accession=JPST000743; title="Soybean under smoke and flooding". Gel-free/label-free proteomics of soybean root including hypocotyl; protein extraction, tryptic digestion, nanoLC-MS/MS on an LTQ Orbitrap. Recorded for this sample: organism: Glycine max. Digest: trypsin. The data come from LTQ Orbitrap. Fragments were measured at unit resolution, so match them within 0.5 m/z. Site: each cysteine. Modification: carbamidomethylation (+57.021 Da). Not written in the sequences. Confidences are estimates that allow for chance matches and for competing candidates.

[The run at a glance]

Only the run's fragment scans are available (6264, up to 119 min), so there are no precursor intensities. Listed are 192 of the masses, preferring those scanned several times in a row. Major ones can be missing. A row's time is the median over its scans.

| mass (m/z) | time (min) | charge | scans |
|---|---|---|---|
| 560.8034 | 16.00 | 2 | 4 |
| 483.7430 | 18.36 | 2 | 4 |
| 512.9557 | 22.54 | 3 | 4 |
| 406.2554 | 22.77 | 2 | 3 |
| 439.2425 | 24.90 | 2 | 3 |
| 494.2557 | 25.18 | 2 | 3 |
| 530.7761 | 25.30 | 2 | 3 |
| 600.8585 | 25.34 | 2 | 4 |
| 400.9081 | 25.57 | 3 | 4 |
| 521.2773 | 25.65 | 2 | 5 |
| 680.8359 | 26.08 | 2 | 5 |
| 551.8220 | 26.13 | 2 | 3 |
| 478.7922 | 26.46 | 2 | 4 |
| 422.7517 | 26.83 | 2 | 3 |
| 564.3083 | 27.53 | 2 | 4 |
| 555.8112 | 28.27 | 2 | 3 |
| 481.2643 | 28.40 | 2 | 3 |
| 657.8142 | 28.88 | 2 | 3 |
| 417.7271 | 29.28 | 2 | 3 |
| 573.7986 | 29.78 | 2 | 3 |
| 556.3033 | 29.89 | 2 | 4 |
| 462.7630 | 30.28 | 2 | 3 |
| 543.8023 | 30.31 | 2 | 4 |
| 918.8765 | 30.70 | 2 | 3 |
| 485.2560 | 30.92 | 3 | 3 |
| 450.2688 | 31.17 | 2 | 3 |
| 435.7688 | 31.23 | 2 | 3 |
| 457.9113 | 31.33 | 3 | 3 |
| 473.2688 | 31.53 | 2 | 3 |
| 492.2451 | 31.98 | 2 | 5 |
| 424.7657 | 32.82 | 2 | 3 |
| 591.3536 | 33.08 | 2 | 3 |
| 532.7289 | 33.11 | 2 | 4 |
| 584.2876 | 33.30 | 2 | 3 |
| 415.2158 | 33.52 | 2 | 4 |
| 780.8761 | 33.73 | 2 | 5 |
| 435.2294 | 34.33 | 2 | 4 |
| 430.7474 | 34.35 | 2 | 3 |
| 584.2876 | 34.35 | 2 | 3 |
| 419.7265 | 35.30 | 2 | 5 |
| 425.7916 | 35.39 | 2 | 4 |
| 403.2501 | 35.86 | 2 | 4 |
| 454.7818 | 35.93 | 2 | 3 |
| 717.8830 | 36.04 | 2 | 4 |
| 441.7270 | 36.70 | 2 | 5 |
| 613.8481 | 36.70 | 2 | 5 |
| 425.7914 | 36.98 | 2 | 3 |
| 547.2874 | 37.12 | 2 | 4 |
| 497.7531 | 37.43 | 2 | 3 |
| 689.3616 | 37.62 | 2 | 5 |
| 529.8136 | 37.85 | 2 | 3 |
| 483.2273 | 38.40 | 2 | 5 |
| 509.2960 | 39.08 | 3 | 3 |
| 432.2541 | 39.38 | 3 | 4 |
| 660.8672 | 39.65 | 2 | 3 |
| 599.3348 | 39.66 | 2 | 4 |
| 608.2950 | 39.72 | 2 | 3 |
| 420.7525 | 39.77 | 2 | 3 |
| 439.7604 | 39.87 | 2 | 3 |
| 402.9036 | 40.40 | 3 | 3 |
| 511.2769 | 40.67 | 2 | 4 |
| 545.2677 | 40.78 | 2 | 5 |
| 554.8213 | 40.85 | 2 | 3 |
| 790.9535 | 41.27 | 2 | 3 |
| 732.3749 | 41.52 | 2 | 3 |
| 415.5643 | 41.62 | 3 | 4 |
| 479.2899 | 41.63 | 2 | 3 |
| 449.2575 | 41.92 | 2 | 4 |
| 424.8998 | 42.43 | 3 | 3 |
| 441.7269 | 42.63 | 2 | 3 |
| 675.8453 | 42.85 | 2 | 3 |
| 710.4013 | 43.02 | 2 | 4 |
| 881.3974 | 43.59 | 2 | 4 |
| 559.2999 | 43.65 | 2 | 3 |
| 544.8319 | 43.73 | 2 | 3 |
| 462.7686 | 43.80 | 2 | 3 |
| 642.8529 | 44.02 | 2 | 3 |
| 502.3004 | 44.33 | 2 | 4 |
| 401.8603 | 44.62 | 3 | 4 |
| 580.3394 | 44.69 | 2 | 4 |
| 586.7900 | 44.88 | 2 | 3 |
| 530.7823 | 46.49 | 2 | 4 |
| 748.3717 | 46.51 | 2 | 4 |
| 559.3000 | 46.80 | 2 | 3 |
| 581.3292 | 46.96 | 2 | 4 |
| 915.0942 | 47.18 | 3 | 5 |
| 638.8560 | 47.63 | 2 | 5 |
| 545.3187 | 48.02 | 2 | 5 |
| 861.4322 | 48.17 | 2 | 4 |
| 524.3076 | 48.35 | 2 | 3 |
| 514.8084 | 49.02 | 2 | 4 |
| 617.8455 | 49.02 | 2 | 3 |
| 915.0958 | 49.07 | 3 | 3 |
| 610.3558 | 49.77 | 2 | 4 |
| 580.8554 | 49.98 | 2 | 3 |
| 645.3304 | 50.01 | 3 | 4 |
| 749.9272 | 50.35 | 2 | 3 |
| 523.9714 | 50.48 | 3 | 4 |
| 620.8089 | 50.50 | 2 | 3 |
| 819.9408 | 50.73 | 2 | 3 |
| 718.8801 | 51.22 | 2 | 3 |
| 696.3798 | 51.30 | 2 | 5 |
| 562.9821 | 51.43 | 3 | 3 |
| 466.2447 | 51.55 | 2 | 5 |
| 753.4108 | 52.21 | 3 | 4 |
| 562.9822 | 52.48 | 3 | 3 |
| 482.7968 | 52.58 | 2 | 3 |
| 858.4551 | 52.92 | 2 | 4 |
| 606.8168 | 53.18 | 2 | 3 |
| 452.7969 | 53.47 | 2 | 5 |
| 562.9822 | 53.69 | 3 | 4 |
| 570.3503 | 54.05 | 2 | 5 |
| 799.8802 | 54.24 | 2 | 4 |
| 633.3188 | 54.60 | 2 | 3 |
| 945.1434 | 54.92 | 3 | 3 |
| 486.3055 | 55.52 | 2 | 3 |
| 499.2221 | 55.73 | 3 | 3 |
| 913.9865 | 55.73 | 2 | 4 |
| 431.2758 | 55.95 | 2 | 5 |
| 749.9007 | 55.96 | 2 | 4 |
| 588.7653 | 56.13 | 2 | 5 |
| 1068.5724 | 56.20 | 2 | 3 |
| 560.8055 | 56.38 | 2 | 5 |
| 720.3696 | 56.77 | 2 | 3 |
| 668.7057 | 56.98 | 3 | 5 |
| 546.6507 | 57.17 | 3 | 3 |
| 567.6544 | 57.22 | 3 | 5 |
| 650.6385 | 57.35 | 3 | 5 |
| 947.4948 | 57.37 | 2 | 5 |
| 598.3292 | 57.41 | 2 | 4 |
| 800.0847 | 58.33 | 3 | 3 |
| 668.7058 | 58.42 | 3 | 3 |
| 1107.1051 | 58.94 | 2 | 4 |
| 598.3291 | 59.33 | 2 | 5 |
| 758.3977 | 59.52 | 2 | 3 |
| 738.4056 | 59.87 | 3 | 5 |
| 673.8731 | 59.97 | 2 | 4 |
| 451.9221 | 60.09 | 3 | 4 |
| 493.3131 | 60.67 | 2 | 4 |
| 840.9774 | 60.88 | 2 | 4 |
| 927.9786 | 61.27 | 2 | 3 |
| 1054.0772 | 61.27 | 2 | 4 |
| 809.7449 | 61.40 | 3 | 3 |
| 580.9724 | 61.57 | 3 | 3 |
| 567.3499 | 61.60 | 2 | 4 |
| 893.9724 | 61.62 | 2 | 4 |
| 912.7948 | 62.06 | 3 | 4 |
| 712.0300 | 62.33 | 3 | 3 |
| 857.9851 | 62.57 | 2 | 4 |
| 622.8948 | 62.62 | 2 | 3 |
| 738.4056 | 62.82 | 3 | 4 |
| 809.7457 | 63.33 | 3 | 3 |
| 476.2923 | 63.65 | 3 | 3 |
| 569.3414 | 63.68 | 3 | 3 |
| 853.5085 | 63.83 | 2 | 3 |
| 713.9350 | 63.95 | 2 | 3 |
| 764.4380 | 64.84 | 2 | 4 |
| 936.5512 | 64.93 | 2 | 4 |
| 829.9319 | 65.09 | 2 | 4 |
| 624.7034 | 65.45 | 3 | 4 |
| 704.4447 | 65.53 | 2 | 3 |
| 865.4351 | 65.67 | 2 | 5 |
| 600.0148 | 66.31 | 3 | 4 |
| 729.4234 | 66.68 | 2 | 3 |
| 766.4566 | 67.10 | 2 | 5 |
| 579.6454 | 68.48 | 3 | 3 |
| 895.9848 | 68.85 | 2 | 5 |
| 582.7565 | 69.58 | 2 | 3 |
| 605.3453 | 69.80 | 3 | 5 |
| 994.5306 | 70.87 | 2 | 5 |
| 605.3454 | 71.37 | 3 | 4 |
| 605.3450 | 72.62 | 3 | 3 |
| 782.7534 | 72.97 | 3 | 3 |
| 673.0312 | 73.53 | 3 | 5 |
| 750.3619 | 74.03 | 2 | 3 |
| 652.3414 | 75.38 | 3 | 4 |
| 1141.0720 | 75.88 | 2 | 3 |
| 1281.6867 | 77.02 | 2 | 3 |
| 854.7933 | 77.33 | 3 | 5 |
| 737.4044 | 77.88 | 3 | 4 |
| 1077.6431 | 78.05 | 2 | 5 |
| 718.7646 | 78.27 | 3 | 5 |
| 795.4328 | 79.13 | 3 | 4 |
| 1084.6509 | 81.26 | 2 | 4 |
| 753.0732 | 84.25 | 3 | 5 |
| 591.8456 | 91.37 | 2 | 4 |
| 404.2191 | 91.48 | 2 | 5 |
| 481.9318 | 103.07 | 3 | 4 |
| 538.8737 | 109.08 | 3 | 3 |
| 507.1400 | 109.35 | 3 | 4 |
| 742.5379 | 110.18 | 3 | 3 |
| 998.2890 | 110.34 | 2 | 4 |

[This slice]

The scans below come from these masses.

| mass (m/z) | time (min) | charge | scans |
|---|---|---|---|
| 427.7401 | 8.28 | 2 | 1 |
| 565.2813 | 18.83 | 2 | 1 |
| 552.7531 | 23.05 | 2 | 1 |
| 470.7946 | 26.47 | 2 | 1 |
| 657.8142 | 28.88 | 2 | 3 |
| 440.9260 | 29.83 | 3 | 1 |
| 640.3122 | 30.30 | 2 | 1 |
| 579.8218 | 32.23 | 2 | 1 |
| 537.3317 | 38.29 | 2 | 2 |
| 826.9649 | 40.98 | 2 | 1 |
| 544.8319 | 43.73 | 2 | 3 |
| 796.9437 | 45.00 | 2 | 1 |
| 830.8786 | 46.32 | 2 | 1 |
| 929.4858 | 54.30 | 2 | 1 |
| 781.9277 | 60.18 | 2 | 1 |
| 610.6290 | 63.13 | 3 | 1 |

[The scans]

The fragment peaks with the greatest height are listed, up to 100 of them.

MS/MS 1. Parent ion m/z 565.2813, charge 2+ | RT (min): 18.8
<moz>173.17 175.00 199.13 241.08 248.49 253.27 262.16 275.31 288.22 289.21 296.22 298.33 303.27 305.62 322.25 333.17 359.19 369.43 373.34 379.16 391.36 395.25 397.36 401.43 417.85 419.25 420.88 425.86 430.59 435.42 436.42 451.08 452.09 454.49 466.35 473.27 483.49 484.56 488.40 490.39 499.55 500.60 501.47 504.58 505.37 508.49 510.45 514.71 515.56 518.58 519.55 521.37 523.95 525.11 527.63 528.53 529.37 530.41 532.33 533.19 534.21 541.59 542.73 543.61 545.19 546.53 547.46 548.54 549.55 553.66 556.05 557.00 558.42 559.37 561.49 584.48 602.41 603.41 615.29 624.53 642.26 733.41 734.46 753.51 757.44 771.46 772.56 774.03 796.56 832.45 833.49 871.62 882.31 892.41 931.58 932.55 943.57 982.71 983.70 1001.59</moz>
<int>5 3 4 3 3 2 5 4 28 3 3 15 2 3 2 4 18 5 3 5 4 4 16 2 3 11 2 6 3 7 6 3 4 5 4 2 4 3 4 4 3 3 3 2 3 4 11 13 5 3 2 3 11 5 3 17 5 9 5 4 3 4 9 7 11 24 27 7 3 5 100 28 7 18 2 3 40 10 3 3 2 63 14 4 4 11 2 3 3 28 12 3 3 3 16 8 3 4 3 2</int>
Plausible peptides:
1. TPVVMGGEPDK (prob. 0.99)
What each peak is: 199.13 -> b2, 262.16 -> y2, 298.33 -> b3, 359.19 -> y3, 369.43 -> a4, 397.36 -> b4, 488.40 -> y4, 510.45 -> b5-H2O, 528.53 -> b5, 529.37 -> b5 isotope, 556.05 -> precursor-H2O++, 602.41 -> y6, 603.41 -> y6 isotope, 733.41 -> y7, 734.46 -> y7 isotope, 753.51 -> b8-H2O, 771.46 -> b8, 772.56 -> b8 isotope, 832.45 -> y8, 833.49 -> y8 isotope, 931.58 -> y9, 932.55 -> y9 isotope

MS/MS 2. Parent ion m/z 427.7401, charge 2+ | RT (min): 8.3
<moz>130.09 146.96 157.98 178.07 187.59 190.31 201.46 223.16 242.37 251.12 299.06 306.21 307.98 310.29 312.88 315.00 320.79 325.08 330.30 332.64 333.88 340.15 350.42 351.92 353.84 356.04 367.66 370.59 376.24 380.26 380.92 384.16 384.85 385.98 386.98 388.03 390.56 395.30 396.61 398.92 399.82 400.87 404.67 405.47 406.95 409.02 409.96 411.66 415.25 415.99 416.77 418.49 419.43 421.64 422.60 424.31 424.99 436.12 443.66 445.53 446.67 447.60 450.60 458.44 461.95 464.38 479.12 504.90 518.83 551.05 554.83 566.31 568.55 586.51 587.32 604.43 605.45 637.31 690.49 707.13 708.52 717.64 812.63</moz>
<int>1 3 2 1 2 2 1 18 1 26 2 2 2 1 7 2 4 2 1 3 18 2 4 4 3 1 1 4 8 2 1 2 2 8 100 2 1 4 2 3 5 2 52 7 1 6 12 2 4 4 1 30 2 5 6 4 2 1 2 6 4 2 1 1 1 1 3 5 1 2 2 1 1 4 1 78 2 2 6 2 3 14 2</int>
Plausible peptides:
1. HIVEASAK (prob. 0.99)
What each peak is: 223.16 -> a2, 251.12 -> b2, 376.24 -> y4, 418.49 -> precursor-H2O++, 586.51 -> y6-H2O, 587.32 -> y6-H2O isotope, 604.43 -> y6, 605.45 -> y6 isotope, 690.49 -> b7-H2O, 708.52 -> b7, 717.64 -> y7

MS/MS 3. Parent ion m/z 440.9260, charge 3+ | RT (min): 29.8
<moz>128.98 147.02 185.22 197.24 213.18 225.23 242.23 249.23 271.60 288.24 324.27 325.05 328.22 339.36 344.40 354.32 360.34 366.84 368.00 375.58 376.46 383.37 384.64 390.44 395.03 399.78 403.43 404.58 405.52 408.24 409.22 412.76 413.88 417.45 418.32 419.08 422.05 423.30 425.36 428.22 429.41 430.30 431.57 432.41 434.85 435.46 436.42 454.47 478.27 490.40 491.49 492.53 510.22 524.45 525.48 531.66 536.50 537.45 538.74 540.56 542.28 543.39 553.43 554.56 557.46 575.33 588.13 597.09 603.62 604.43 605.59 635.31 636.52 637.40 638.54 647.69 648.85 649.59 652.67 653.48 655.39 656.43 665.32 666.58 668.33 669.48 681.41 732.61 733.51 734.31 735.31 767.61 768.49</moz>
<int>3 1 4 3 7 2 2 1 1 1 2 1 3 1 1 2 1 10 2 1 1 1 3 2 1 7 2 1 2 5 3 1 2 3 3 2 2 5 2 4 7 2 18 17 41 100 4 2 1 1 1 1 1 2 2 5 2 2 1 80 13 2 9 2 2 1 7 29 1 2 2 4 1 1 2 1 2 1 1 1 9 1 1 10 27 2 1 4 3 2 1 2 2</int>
Plausible peptides:
1. KIPDVLLNSGHK (prob. 0.99)
What each peak is: 225.23 -> b2-NH3, 242.23 -> b2, 390.44 -> b7++, 428.22 -> y4, 540.56 -> y10++, 542.28 -> y5, 543.39 -> y5 isotope, 553.43 -> b5, 554.56 -> b5 isotope, 597.09 -> y11++, 655.39 -> y6, 656.43 -> y6 isotope, 666.58 -> b6, 768.49 -> y7

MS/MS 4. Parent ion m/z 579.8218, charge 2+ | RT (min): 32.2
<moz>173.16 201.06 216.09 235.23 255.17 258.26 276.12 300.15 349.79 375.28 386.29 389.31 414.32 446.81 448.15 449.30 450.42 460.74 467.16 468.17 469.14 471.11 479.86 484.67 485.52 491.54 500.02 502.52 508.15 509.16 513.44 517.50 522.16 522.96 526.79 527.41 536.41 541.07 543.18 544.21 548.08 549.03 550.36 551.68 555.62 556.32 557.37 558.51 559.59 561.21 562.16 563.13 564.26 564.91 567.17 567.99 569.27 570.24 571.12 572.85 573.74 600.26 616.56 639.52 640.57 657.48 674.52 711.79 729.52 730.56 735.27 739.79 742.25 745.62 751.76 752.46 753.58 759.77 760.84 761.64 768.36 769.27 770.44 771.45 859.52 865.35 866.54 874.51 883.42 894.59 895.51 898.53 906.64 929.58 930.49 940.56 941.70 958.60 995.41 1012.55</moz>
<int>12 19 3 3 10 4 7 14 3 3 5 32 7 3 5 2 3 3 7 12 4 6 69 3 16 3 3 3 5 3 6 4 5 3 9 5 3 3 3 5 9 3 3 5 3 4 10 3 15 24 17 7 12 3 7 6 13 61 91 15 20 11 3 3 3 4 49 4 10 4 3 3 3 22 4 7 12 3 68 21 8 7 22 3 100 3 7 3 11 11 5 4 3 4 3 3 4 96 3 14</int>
Plausible peptides:
1. SLVNADGIIEK (prob. 0.99)
What each peak is: 173.16 -> a2, 201.06 -> b2, 276.12 -> y2, 300.15 -> b3, 386.29 -> a4, 389.31 -> y3, 414.32 -> b4, 468.17 -> b5-NH3, 469.14 -> b5-NH3 isotope, 479.86 -> y9++, 502.52 -> y4, 559.59 -> y5, 571.12 -> precursor-H2O++, 600.26 -> b6, 674.52 -> y6, 745.62 -> y7, 752.46 -> b8-H2O, 753.58 -> b8-NH3, 770.44 -> b8, 771.45 -> b8 isotope, 859.52 -> y8, 866.54 -> b9-NH3, 883.42 -> b9, 940.56 -> y9-H2O, 958.60 -> y9, 1012.55 -> b10

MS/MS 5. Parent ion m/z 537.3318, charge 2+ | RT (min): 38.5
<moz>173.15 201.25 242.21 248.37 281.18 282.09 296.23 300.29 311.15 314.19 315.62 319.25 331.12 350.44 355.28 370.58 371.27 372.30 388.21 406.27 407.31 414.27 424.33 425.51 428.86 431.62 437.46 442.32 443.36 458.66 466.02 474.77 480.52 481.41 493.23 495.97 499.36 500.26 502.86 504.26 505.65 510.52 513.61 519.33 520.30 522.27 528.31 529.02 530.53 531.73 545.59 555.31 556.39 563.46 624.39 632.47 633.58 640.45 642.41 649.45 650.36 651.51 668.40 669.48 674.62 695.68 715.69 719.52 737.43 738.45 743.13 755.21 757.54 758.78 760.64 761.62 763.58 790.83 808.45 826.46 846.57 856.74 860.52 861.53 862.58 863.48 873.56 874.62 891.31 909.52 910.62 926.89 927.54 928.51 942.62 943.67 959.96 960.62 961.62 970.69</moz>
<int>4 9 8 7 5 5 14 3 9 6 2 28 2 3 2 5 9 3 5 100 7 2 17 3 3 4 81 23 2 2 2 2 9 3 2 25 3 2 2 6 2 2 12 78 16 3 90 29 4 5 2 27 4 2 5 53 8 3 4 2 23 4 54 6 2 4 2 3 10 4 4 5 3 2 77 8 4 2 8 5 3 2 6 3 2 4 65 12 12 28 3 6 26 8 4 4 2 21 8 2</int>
Plausible peptides:
1. ISIQLISATK (prob. 0.99)
What each peak is: 173.15 -> a2, 201.25 -> b2, 296.23 -> b3-H2O, 314.19 -> b3, 319.25 -> y3, 388.21 -> y4-H2O, 406.27 -> y4, 407.31 -> y4 isotope, 414.27 -> a4, 424.33 -> b4-H2O, 425.51 -> b4-H2O isotope, 437.46 -> y8++, 442.32 -> b4, 443.36 -> b4 isotope, 519.33 -> y5, 520.30 -> y5 isotope, 528.31 -> precursor-H2O++, 555.31 -> b5, 556.39 -> b5 isotope, 632.47 -> y6, 633.58 -> y6 isotope, 640.45 -> a6, 650.36 -> b6-H2O, 668.40 -> b6, 669.48 -> b6 isotope, 737.43 -> b7-H2O, 760.64 -> y7, 761.62 -> y7 isotope, 808.45 -> b8-H2O, 826.46 -> b8, 873.56 -> y8, 874.62 -> y8 isotope, 909.52 -> b9-H2O, 927.54 -> b9, 928.51 -> b9 isotope, 942.62 -> y9-H2O, 960.62 -> y9, 961.62 -> y9 isotope

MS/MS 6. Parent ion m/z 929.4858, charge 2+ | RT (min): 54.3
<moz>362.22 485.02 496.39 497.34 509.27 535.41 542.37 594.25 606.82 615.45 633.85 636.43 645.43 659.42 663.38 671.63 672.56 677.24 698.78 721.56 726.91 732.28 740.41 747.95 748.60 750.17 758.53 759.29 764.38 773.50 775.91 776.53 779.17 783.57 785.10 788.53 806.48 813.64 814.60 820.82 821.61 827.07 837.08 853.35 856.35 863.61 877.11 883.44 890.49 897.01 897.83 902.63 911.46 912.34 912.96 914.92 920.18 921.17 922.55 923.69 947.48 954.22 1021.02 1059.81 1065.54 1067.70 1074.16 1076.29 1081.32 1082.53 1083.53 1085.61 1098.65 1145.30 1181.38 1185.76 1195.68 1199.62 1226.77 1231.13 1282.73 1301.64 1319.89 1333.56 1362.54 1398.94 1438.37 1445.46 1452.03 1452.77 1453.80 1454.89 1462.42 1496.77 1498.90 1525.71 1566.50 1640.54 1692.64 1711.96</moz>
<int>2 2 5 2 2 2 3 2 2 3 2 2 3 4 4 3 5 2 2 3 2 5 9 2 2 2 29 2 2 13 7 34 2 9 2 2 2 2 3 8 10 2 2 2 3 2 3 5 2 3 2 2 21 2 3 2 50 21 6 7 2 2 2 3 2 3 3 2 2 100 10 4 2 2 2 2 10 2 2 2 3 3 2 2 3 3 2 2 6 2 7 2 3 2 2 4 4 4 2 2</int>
Plausible peptides:
1. VFLESSLPVINYYDAK (prob. 0.99)
What each peak is: 496.39 -> y4, 497.34 -> y4 isotope, 645.43 -> b6-H2O, 659.42 -> y5, 663.38 -> b6, 748.60 -> a7, 758.53 -> b7-H2O, 773.50 -> y6, 776.53 -> b7, 806.48 -> y14++, 920.18 -> precursor-H2O++, 1065.54 -> y9-NH3, 1067.70 -> b10-H2O, 1082.53 -> y9, 1083.53 -> y9 isotope, 1085.61 -> b10, 1195.68 -> y10, 1199.62 -> b11, 1282.73 -> y11, 1525.71 -> b13, 1711.96 -> b15

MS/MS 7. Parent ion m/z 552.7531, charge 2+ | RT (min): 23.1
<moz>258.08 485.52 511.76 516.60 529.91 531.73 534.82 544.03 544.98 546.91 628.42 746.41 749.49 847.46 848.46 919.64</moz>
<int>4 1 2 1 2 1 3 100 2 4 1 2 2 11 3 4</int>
Plausible peptides:
1. AWTYSEYGK (prob. 0.90)
What each peak is: 258.08 -> b2, 544.03 -> precursor-H2O++, 746.41 -> y6, 847.46 -> y7, 848.46 -> y7 isotope

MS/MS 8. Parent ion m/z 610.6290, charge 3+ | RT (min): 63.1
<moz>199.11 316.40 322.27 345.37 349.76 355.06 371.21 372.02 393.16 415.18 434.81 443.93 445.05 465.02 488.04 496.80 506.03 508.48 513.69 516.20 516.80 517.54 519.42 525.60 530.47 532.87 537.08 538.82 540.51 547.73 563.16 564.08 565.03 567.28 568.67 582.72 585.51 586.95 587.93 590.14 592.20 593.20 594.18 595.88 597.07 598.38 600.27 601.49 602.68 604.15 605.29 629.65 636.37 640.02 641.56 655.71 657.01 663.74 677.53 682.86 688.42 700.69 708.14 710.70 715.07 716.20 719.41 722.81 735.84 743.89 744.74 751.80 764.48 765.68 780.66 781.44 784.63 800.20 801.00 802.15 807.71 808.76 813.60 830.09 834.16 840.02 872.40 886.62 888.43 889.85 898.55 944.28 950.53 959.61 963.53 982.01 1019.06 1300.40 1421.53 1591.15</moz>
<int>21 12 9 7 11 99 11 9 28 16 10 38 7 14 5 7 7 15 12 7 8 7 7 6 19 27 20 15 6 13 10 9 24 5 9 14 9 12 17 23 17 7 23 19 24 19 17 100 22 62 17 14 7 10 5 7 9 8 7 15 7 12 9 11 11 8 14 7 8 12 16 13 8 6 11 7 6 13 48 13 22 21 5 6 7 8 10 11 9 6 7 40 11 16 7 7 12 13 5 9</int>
Plausible peptides:
1. SEQAHYLDWAVHAFR (prob. 0.99)
What each peak is: 199.11 -> b2-H2O, 322.27 -> y2, 393.16 -> y3, 415.18 -> b7++, 443.93 -> y7++, 530.47 -> y4, 538.82 -> y13+++, 592.20 -> b10-H2O++, 601.49 -> b10++, 708.14 -> y11++, 719.41 -> b12++, 807.71 -> y13++, 872.40 -> y14++, 944.28 -> b8, 1300.40 -> b11

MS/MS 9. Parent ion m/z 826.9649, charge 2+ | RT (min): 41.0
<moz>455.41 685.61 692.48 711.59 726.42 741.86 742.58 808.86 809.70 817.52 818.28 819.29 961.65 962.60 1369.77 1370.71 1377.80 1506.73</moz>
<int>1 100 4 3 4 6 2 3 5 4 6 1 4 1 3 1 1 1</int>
Plausible peptides:
1. GLLPPTITSQQLQEK (prob. 0.90)
What each peak is: 685.61 -> y12++, 692.48 -> b7, 741.86 -> y13++, 961.65 -> y8, 962.60 -> y8 isotope, 1369.77 -> y12, 1370.71 -> y12 isotope, 1377.80 -> b13

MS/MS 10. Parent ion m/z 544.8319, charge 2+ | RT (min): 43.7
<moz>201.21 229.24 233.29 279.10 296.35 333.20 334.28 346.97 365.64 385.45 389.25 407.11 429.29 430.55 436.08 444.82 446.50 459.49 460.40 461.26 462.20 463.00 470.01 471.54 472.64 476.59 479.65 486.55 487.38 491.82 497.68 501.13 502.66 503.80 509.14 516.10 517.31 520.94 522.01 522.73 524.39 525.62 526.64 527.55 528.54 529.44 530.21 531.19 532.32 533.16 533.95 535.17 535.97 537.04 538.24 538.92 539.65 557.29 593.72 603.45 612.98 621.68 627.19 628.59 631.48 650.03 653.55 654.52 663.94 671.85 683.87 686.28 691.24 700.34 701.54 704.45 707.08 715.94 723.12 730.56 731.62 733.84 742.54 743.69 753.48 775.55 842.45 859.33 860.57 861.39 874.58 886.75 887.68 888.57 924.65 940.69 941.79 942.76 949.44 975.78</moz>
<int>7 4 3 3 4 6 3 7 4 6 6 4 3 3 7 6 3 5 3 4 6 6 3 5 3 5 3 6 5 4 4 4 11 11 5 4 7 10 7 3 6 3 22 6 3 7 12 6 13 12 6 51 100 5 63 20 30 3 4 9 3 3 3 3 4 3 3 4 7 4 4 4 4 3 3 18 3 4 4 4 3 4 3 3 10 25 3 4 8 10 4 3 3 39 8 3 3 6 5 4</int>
Plausible peptides:
1. LSLATTLLEK (prob. 0.99)
What each peak is: 201.21 -> b2, 296.35 -> b3-H2O, 389.25 -> y3, 535.97 -> precursor-H2O++, 603.45 -> y5, 704.45 -> y6, 775.55 -> y7, 888.57 -> y8, 924.65 -> b9-H2O

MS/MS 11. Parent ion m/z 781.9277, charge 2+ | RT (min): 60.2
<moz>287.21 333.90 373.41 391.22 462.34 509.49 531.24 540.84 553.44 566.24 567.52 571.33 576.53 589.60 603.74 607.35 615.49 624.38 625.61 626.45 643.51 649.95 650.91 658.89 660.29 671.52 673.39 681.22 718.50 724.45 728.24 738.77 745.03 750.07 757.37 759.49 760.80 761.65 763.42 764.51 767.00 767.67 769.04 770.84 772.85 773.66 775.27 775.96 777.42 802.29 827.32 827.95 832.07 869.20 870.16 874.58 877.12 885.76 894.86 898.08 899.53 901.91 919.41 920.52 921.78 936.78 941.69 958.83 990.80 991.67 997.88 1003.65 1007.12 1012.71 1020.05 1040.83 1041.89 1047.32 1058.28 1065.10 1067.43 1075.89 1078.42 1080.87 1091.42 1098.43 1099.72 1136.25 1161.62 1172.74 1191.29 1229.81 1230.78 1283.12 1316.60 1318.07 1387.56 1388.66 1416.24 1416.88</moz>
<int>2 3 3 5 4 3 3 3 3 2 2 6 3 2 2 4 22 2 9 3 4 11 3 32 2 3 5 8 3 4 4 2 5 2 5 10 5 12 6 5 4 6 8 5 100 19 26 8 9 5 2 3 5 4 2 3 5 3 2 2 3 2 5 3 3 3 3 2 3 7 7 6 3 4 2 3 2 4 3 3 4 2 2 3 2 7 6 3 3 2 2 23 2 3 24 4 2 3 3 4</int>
Plausible peptides:
1. VFSPEEISAMVLIK (prob. 0.85)
What each peak is: 373.41 -> y3, 615.49 -> y11++, 649.95 -> y12-H2O++, 658.89 -> y12++, 671.52 -> b6-H2O, 761.65 -> y7, 772.85 -> precursor-H2O++, 874.58 -> y8, 1003.65 -> y9, 1172.74 -> b11-H2O, 1229.81 -> y11, 1230.78 -> y11 isotope, 1316.60 -> y12, 1416.88 -> b13

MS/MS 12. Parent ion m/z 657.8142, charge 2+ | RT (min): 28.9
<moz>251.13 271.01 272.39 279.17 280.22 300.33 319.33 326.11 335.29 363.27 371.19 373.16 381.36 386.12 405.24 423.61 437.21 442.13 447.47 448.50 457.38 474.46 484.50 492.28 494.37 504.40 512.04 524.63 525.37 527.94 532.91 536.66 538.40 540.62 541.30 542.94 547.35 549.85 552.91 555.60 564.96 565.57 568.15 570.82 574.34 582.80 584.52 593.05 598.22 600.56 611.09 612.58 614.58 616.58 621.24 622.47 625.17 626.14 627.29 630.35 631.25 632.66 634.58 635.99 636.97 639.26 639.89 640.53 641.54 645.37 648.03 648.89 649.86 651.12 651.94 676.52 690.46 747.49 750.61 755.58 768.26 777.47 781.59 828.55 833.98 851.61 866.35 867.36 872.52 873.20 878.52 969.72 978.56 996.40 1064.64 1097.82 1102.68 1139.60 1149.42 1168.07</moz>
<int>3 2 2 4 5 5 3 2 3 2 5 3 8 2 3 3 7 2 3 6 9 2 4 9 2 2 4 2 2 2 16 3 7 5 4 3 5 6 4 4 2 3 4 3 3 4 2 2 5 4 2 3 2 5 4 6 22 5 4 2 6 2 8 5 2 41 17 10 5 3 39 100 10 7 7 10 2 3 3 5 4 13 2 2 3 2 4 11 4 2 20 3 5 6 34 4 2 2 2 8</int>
Plausible peptides:
1. SYWTTEVETAK (prob. 0.99)
What each peak is: 251.13 -> b2, 319.33 -> y3, 437.21 -> b3, 532.91 -> y9++, 538.40 -> b4, 547.35 -> y5, 621.24 -> b5-H2O, 639.26 -> b5, 648.89 -> precursor-H2O++, 676.52 -> y6, 768.26 -> b6, 777.47 -> y7, 867.36 -> b7, 878.52 -> y8, 978.56 -> b8-H2O, 996.40 -> b8, 1064.64 -> y9

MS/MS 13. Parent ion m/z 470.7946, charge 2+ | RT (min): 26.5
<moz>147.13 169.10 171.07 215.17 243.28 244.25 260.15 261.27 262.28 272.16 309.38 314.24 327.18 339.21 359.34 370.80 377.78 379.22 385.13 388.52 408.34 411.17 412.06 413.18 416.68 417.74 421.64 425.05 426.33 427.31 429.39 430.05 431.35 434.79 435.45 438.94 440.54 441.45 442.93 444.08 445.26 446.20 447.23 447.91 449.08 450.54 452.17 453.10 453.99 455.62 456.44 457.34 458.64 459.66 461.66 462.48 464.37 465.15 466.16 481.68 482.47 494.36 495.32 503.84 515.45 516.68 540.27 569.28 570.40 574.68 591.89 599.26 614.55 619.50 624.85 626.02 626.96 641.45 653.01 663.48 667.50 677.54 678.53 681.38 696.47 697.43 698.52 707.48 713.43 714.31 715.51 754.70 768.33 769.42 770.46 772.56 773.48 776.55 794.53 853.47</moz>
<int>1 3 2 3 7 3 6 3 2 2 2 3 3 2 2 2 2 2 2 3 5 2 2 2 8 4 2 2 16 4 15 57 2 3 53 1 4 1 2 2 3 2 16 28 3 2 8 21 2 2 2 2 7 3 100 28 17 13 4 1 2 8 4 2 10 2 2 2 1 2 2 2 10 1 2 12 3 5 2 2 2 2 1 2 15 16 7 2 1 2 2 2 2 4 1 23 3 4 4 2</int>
Plausible peptides:
1. APGTVGVVLK (prob. 0.99)
What each peak is: 169.10 -> b2, 243.28 -> y2-NH3, 327.18 -> b4, 359.34 -> y3, 408.34 -> b5-H2O, 426.33 -> b5, 427.31 -> b5 isotope, 435.45 -> y9++, 461.66 -> precursor-H2O++, 515.45 -> y5, 614.55 -> y6, 663.48 -> b8-H2O, 715.51 -> y7, 772.56 -> y8, 773.48 -> y8 isotope, 776.55 -> b9-H2O, 794.53 -> b9

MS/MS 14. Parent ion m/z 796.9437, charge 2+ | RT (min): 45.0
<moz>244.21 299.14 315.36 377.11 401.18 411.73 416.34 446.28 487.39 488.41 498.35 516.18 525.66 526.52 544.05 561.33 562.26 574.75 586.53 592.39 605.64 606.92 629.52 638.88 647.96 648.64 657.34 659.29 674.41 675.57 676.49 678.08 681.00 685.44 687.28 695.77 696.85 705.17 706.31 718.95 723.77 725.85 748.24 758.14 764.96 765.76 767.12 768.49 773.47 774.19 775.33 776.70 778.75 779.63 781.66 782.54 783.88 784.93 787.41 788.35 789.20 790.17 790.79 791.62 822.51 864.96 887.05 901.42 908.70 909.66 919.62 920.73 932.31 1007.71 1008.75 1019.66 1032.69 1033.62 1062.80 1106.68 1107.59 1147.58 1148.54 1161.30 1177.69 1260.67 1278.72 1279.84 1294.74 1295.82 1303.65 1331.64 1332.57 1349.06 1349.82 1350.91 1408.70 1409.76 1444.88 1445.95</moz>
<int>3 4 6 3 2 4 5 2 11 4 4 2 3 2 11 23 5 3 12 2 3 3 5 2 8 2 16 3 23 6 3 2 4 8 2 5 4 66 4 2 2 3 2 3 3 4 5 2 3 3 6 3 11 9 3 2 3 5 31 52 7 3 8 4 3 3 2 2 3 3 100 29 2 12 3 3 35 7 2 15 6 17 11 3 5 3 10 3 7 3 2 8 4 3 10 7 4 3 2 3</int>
Plausible peptides:
1. AINFDLPHVVATAPK (prob. 0.99)
What each peak is: 244.21 -> y2, 315.36 -> y3, 416.34 -> y4, 446.28 -> b4, 487.39 -> y5, 488.41 -> y5 isotope, 561.33 -> b5, 562.26 -> b5 isotope, 586.53 -> y6, 647.96 -> y12++, 657.34 -> b6-NH3, 674.41 -> b6, 675.57 -> b6 isotope, 685.44 -> y7, 705.17 -> y13++, 788.35 -> precursor-H2O++, 822.51 -> y8, 919.62 -> y9, 920.73 -> y9 isotope, 1007.71 -> b9, 1008.75 -> b9 isotope, 1032.69 -> y10, 1033.62 -> y10 isotope, 1106.68 -> b10, 1107.59 -> b10 isotope, 1147.58 -> y11, 1148.54 -> y11 isotope, 1177.69 -> b11, 1260.67 -> b12-H2O, 1278.72 -> b12, 1279.84 -> b12 isotope, 1294.74 -> y12, 1295.82 -> y12 isotope, 1349.82 -> b13, 1350.91 -> b13 isotope

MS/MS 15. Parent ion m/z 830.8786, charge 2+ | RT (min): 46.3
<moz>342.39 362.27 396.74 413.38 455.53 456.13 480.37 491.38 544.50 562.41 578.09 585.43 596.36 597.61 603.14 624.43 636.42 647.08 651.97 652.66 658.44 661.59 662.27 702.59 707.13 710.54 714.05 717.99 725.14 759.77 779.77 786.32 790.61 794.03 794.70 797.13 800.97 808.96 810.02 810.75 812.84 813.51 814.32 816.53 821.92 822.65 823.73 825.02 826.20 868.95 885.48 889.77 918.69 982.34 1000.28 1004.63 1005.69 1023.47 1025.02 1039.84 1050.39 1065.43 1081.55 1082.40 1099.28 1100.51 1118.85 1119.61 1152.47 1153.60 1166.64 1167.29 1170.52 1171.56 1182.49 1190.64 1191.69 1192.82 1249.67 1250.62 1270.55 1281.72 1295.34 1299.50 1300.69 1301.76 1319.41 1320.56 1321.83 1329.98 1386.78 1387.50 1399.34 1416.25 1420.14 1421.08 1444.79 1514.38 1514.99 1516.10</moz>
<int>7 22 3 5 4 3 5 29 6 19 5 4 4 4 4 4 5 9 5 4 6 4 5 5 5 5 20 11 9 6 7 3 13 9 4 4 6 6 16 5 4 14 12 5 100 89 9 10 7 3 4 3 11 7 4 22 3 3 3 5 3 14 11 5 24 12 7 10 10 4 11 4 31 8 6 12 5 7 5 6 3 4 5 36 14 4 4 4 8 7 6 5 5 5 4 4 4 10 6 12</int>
Plausible peptides:
1. SFMETFQEVAESQK (prob. 0.99)
What each peak is: 362.27 -> y3, 491.38 -> y4, 562.41 -> y5, 596.36 -> b5, 661.59 -> y6, 714.05 -> y12++, 790.61 -> y7, 821.92 -> precursor-H2O++, 918.69 -> y8, 1065.43 -> y9, 1081.55 -> b9-H2O, 1152.47 -> b10-H2O, 1166.64 -> y10, 1170.52 -> b10, 1171.56 -> b10 isotope, 1281.72 -> b11-H2O, 1299.50 -> b11, 1300.69 -> b11 isotope, 1386.78 -> b12

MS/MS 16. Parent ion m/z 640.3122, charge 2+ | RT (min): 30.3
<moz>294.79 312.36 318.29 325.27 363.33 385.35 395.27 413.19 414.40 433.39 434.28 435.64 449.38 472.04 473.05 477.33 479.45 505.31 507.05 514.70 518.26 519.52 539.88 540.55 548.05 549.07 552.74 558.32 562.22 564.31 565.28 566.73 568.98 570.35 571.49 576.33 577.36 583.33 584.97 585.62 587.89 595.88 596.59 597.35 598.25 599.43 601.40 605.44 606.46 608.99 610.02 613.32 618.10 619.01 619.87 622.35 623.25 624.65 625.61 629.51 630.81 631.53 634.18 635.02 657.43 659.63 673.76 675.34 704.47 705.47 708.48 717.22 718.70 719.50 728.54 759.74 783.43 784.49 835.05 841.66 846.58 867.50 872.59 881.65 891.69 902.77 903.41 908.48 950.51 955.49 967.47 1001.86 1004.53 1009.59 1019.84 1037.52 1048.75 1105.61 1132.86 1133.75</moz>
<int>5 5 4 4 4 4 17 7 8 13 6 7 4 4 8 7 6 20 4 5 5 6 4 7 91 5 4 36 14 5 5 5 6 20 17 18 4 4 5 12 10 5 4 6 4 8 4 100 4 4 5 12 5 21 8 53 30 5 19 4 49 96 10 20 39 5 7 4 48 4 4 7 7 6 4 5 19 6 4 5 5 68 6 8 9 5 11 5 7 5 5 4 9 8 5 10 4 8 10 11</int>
Plausible peptides:
1. ELGLYVGDDGNK (prob. 0.99)
What each peak is: 318.29 -> y3, 385.35 -> a4, 395.27 -> b4-H2O, 433.39 -> y4, 558.32 -> b5-H2O, 576.33 -> b5, 577.36 -> b5 isotope, 605.44 -> y6, 606.46 -> y6 isotope, 631.53 -> precursor-H2O++, 657.43 -> b6-H2O, 704.47 -> y7, 705.47 -> y7 isotope, 867.50 -> y8, 1037.52 -> y10, 1105.61 -> a11, 1133.75 -> b11 or y11-NH3

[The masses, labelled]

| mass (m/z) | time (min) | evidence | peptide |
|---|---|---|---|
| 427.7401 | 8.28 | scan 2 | HIVEASAK |
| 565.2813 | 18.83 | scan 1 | TPVVMGGEPDK |
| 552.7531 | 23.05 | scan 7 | AWTYSEYGK |
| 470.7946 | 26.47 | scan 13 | APGTVGVVLK |
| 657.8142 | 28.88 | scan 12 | SYWTTEVETAK |
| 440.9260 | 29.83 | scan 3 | KIPDVLLNSGHK |
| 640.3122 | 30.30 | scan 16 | ELGLYVGDDGNK |
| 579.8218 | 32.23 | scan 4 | SLVNADGIIEK |
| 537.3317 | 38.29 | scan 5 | ISIQLISATK |
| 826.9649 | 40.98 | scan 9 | GLLPPTITSQQLQEK |
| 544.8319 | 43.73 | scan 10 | LSLATTLLEK |
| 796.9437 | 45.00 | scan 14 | AINFDLPHVVATAPK |
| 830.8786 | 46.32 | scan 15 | SFMETFQEVAESQK |
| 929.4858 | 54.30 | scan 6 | VFLESSLPVINYYDAK |
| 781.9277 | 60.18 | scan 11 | VFSPEEISAMVLIK |
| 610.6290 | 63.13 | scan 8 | SEQAHYLDWAVHAFR |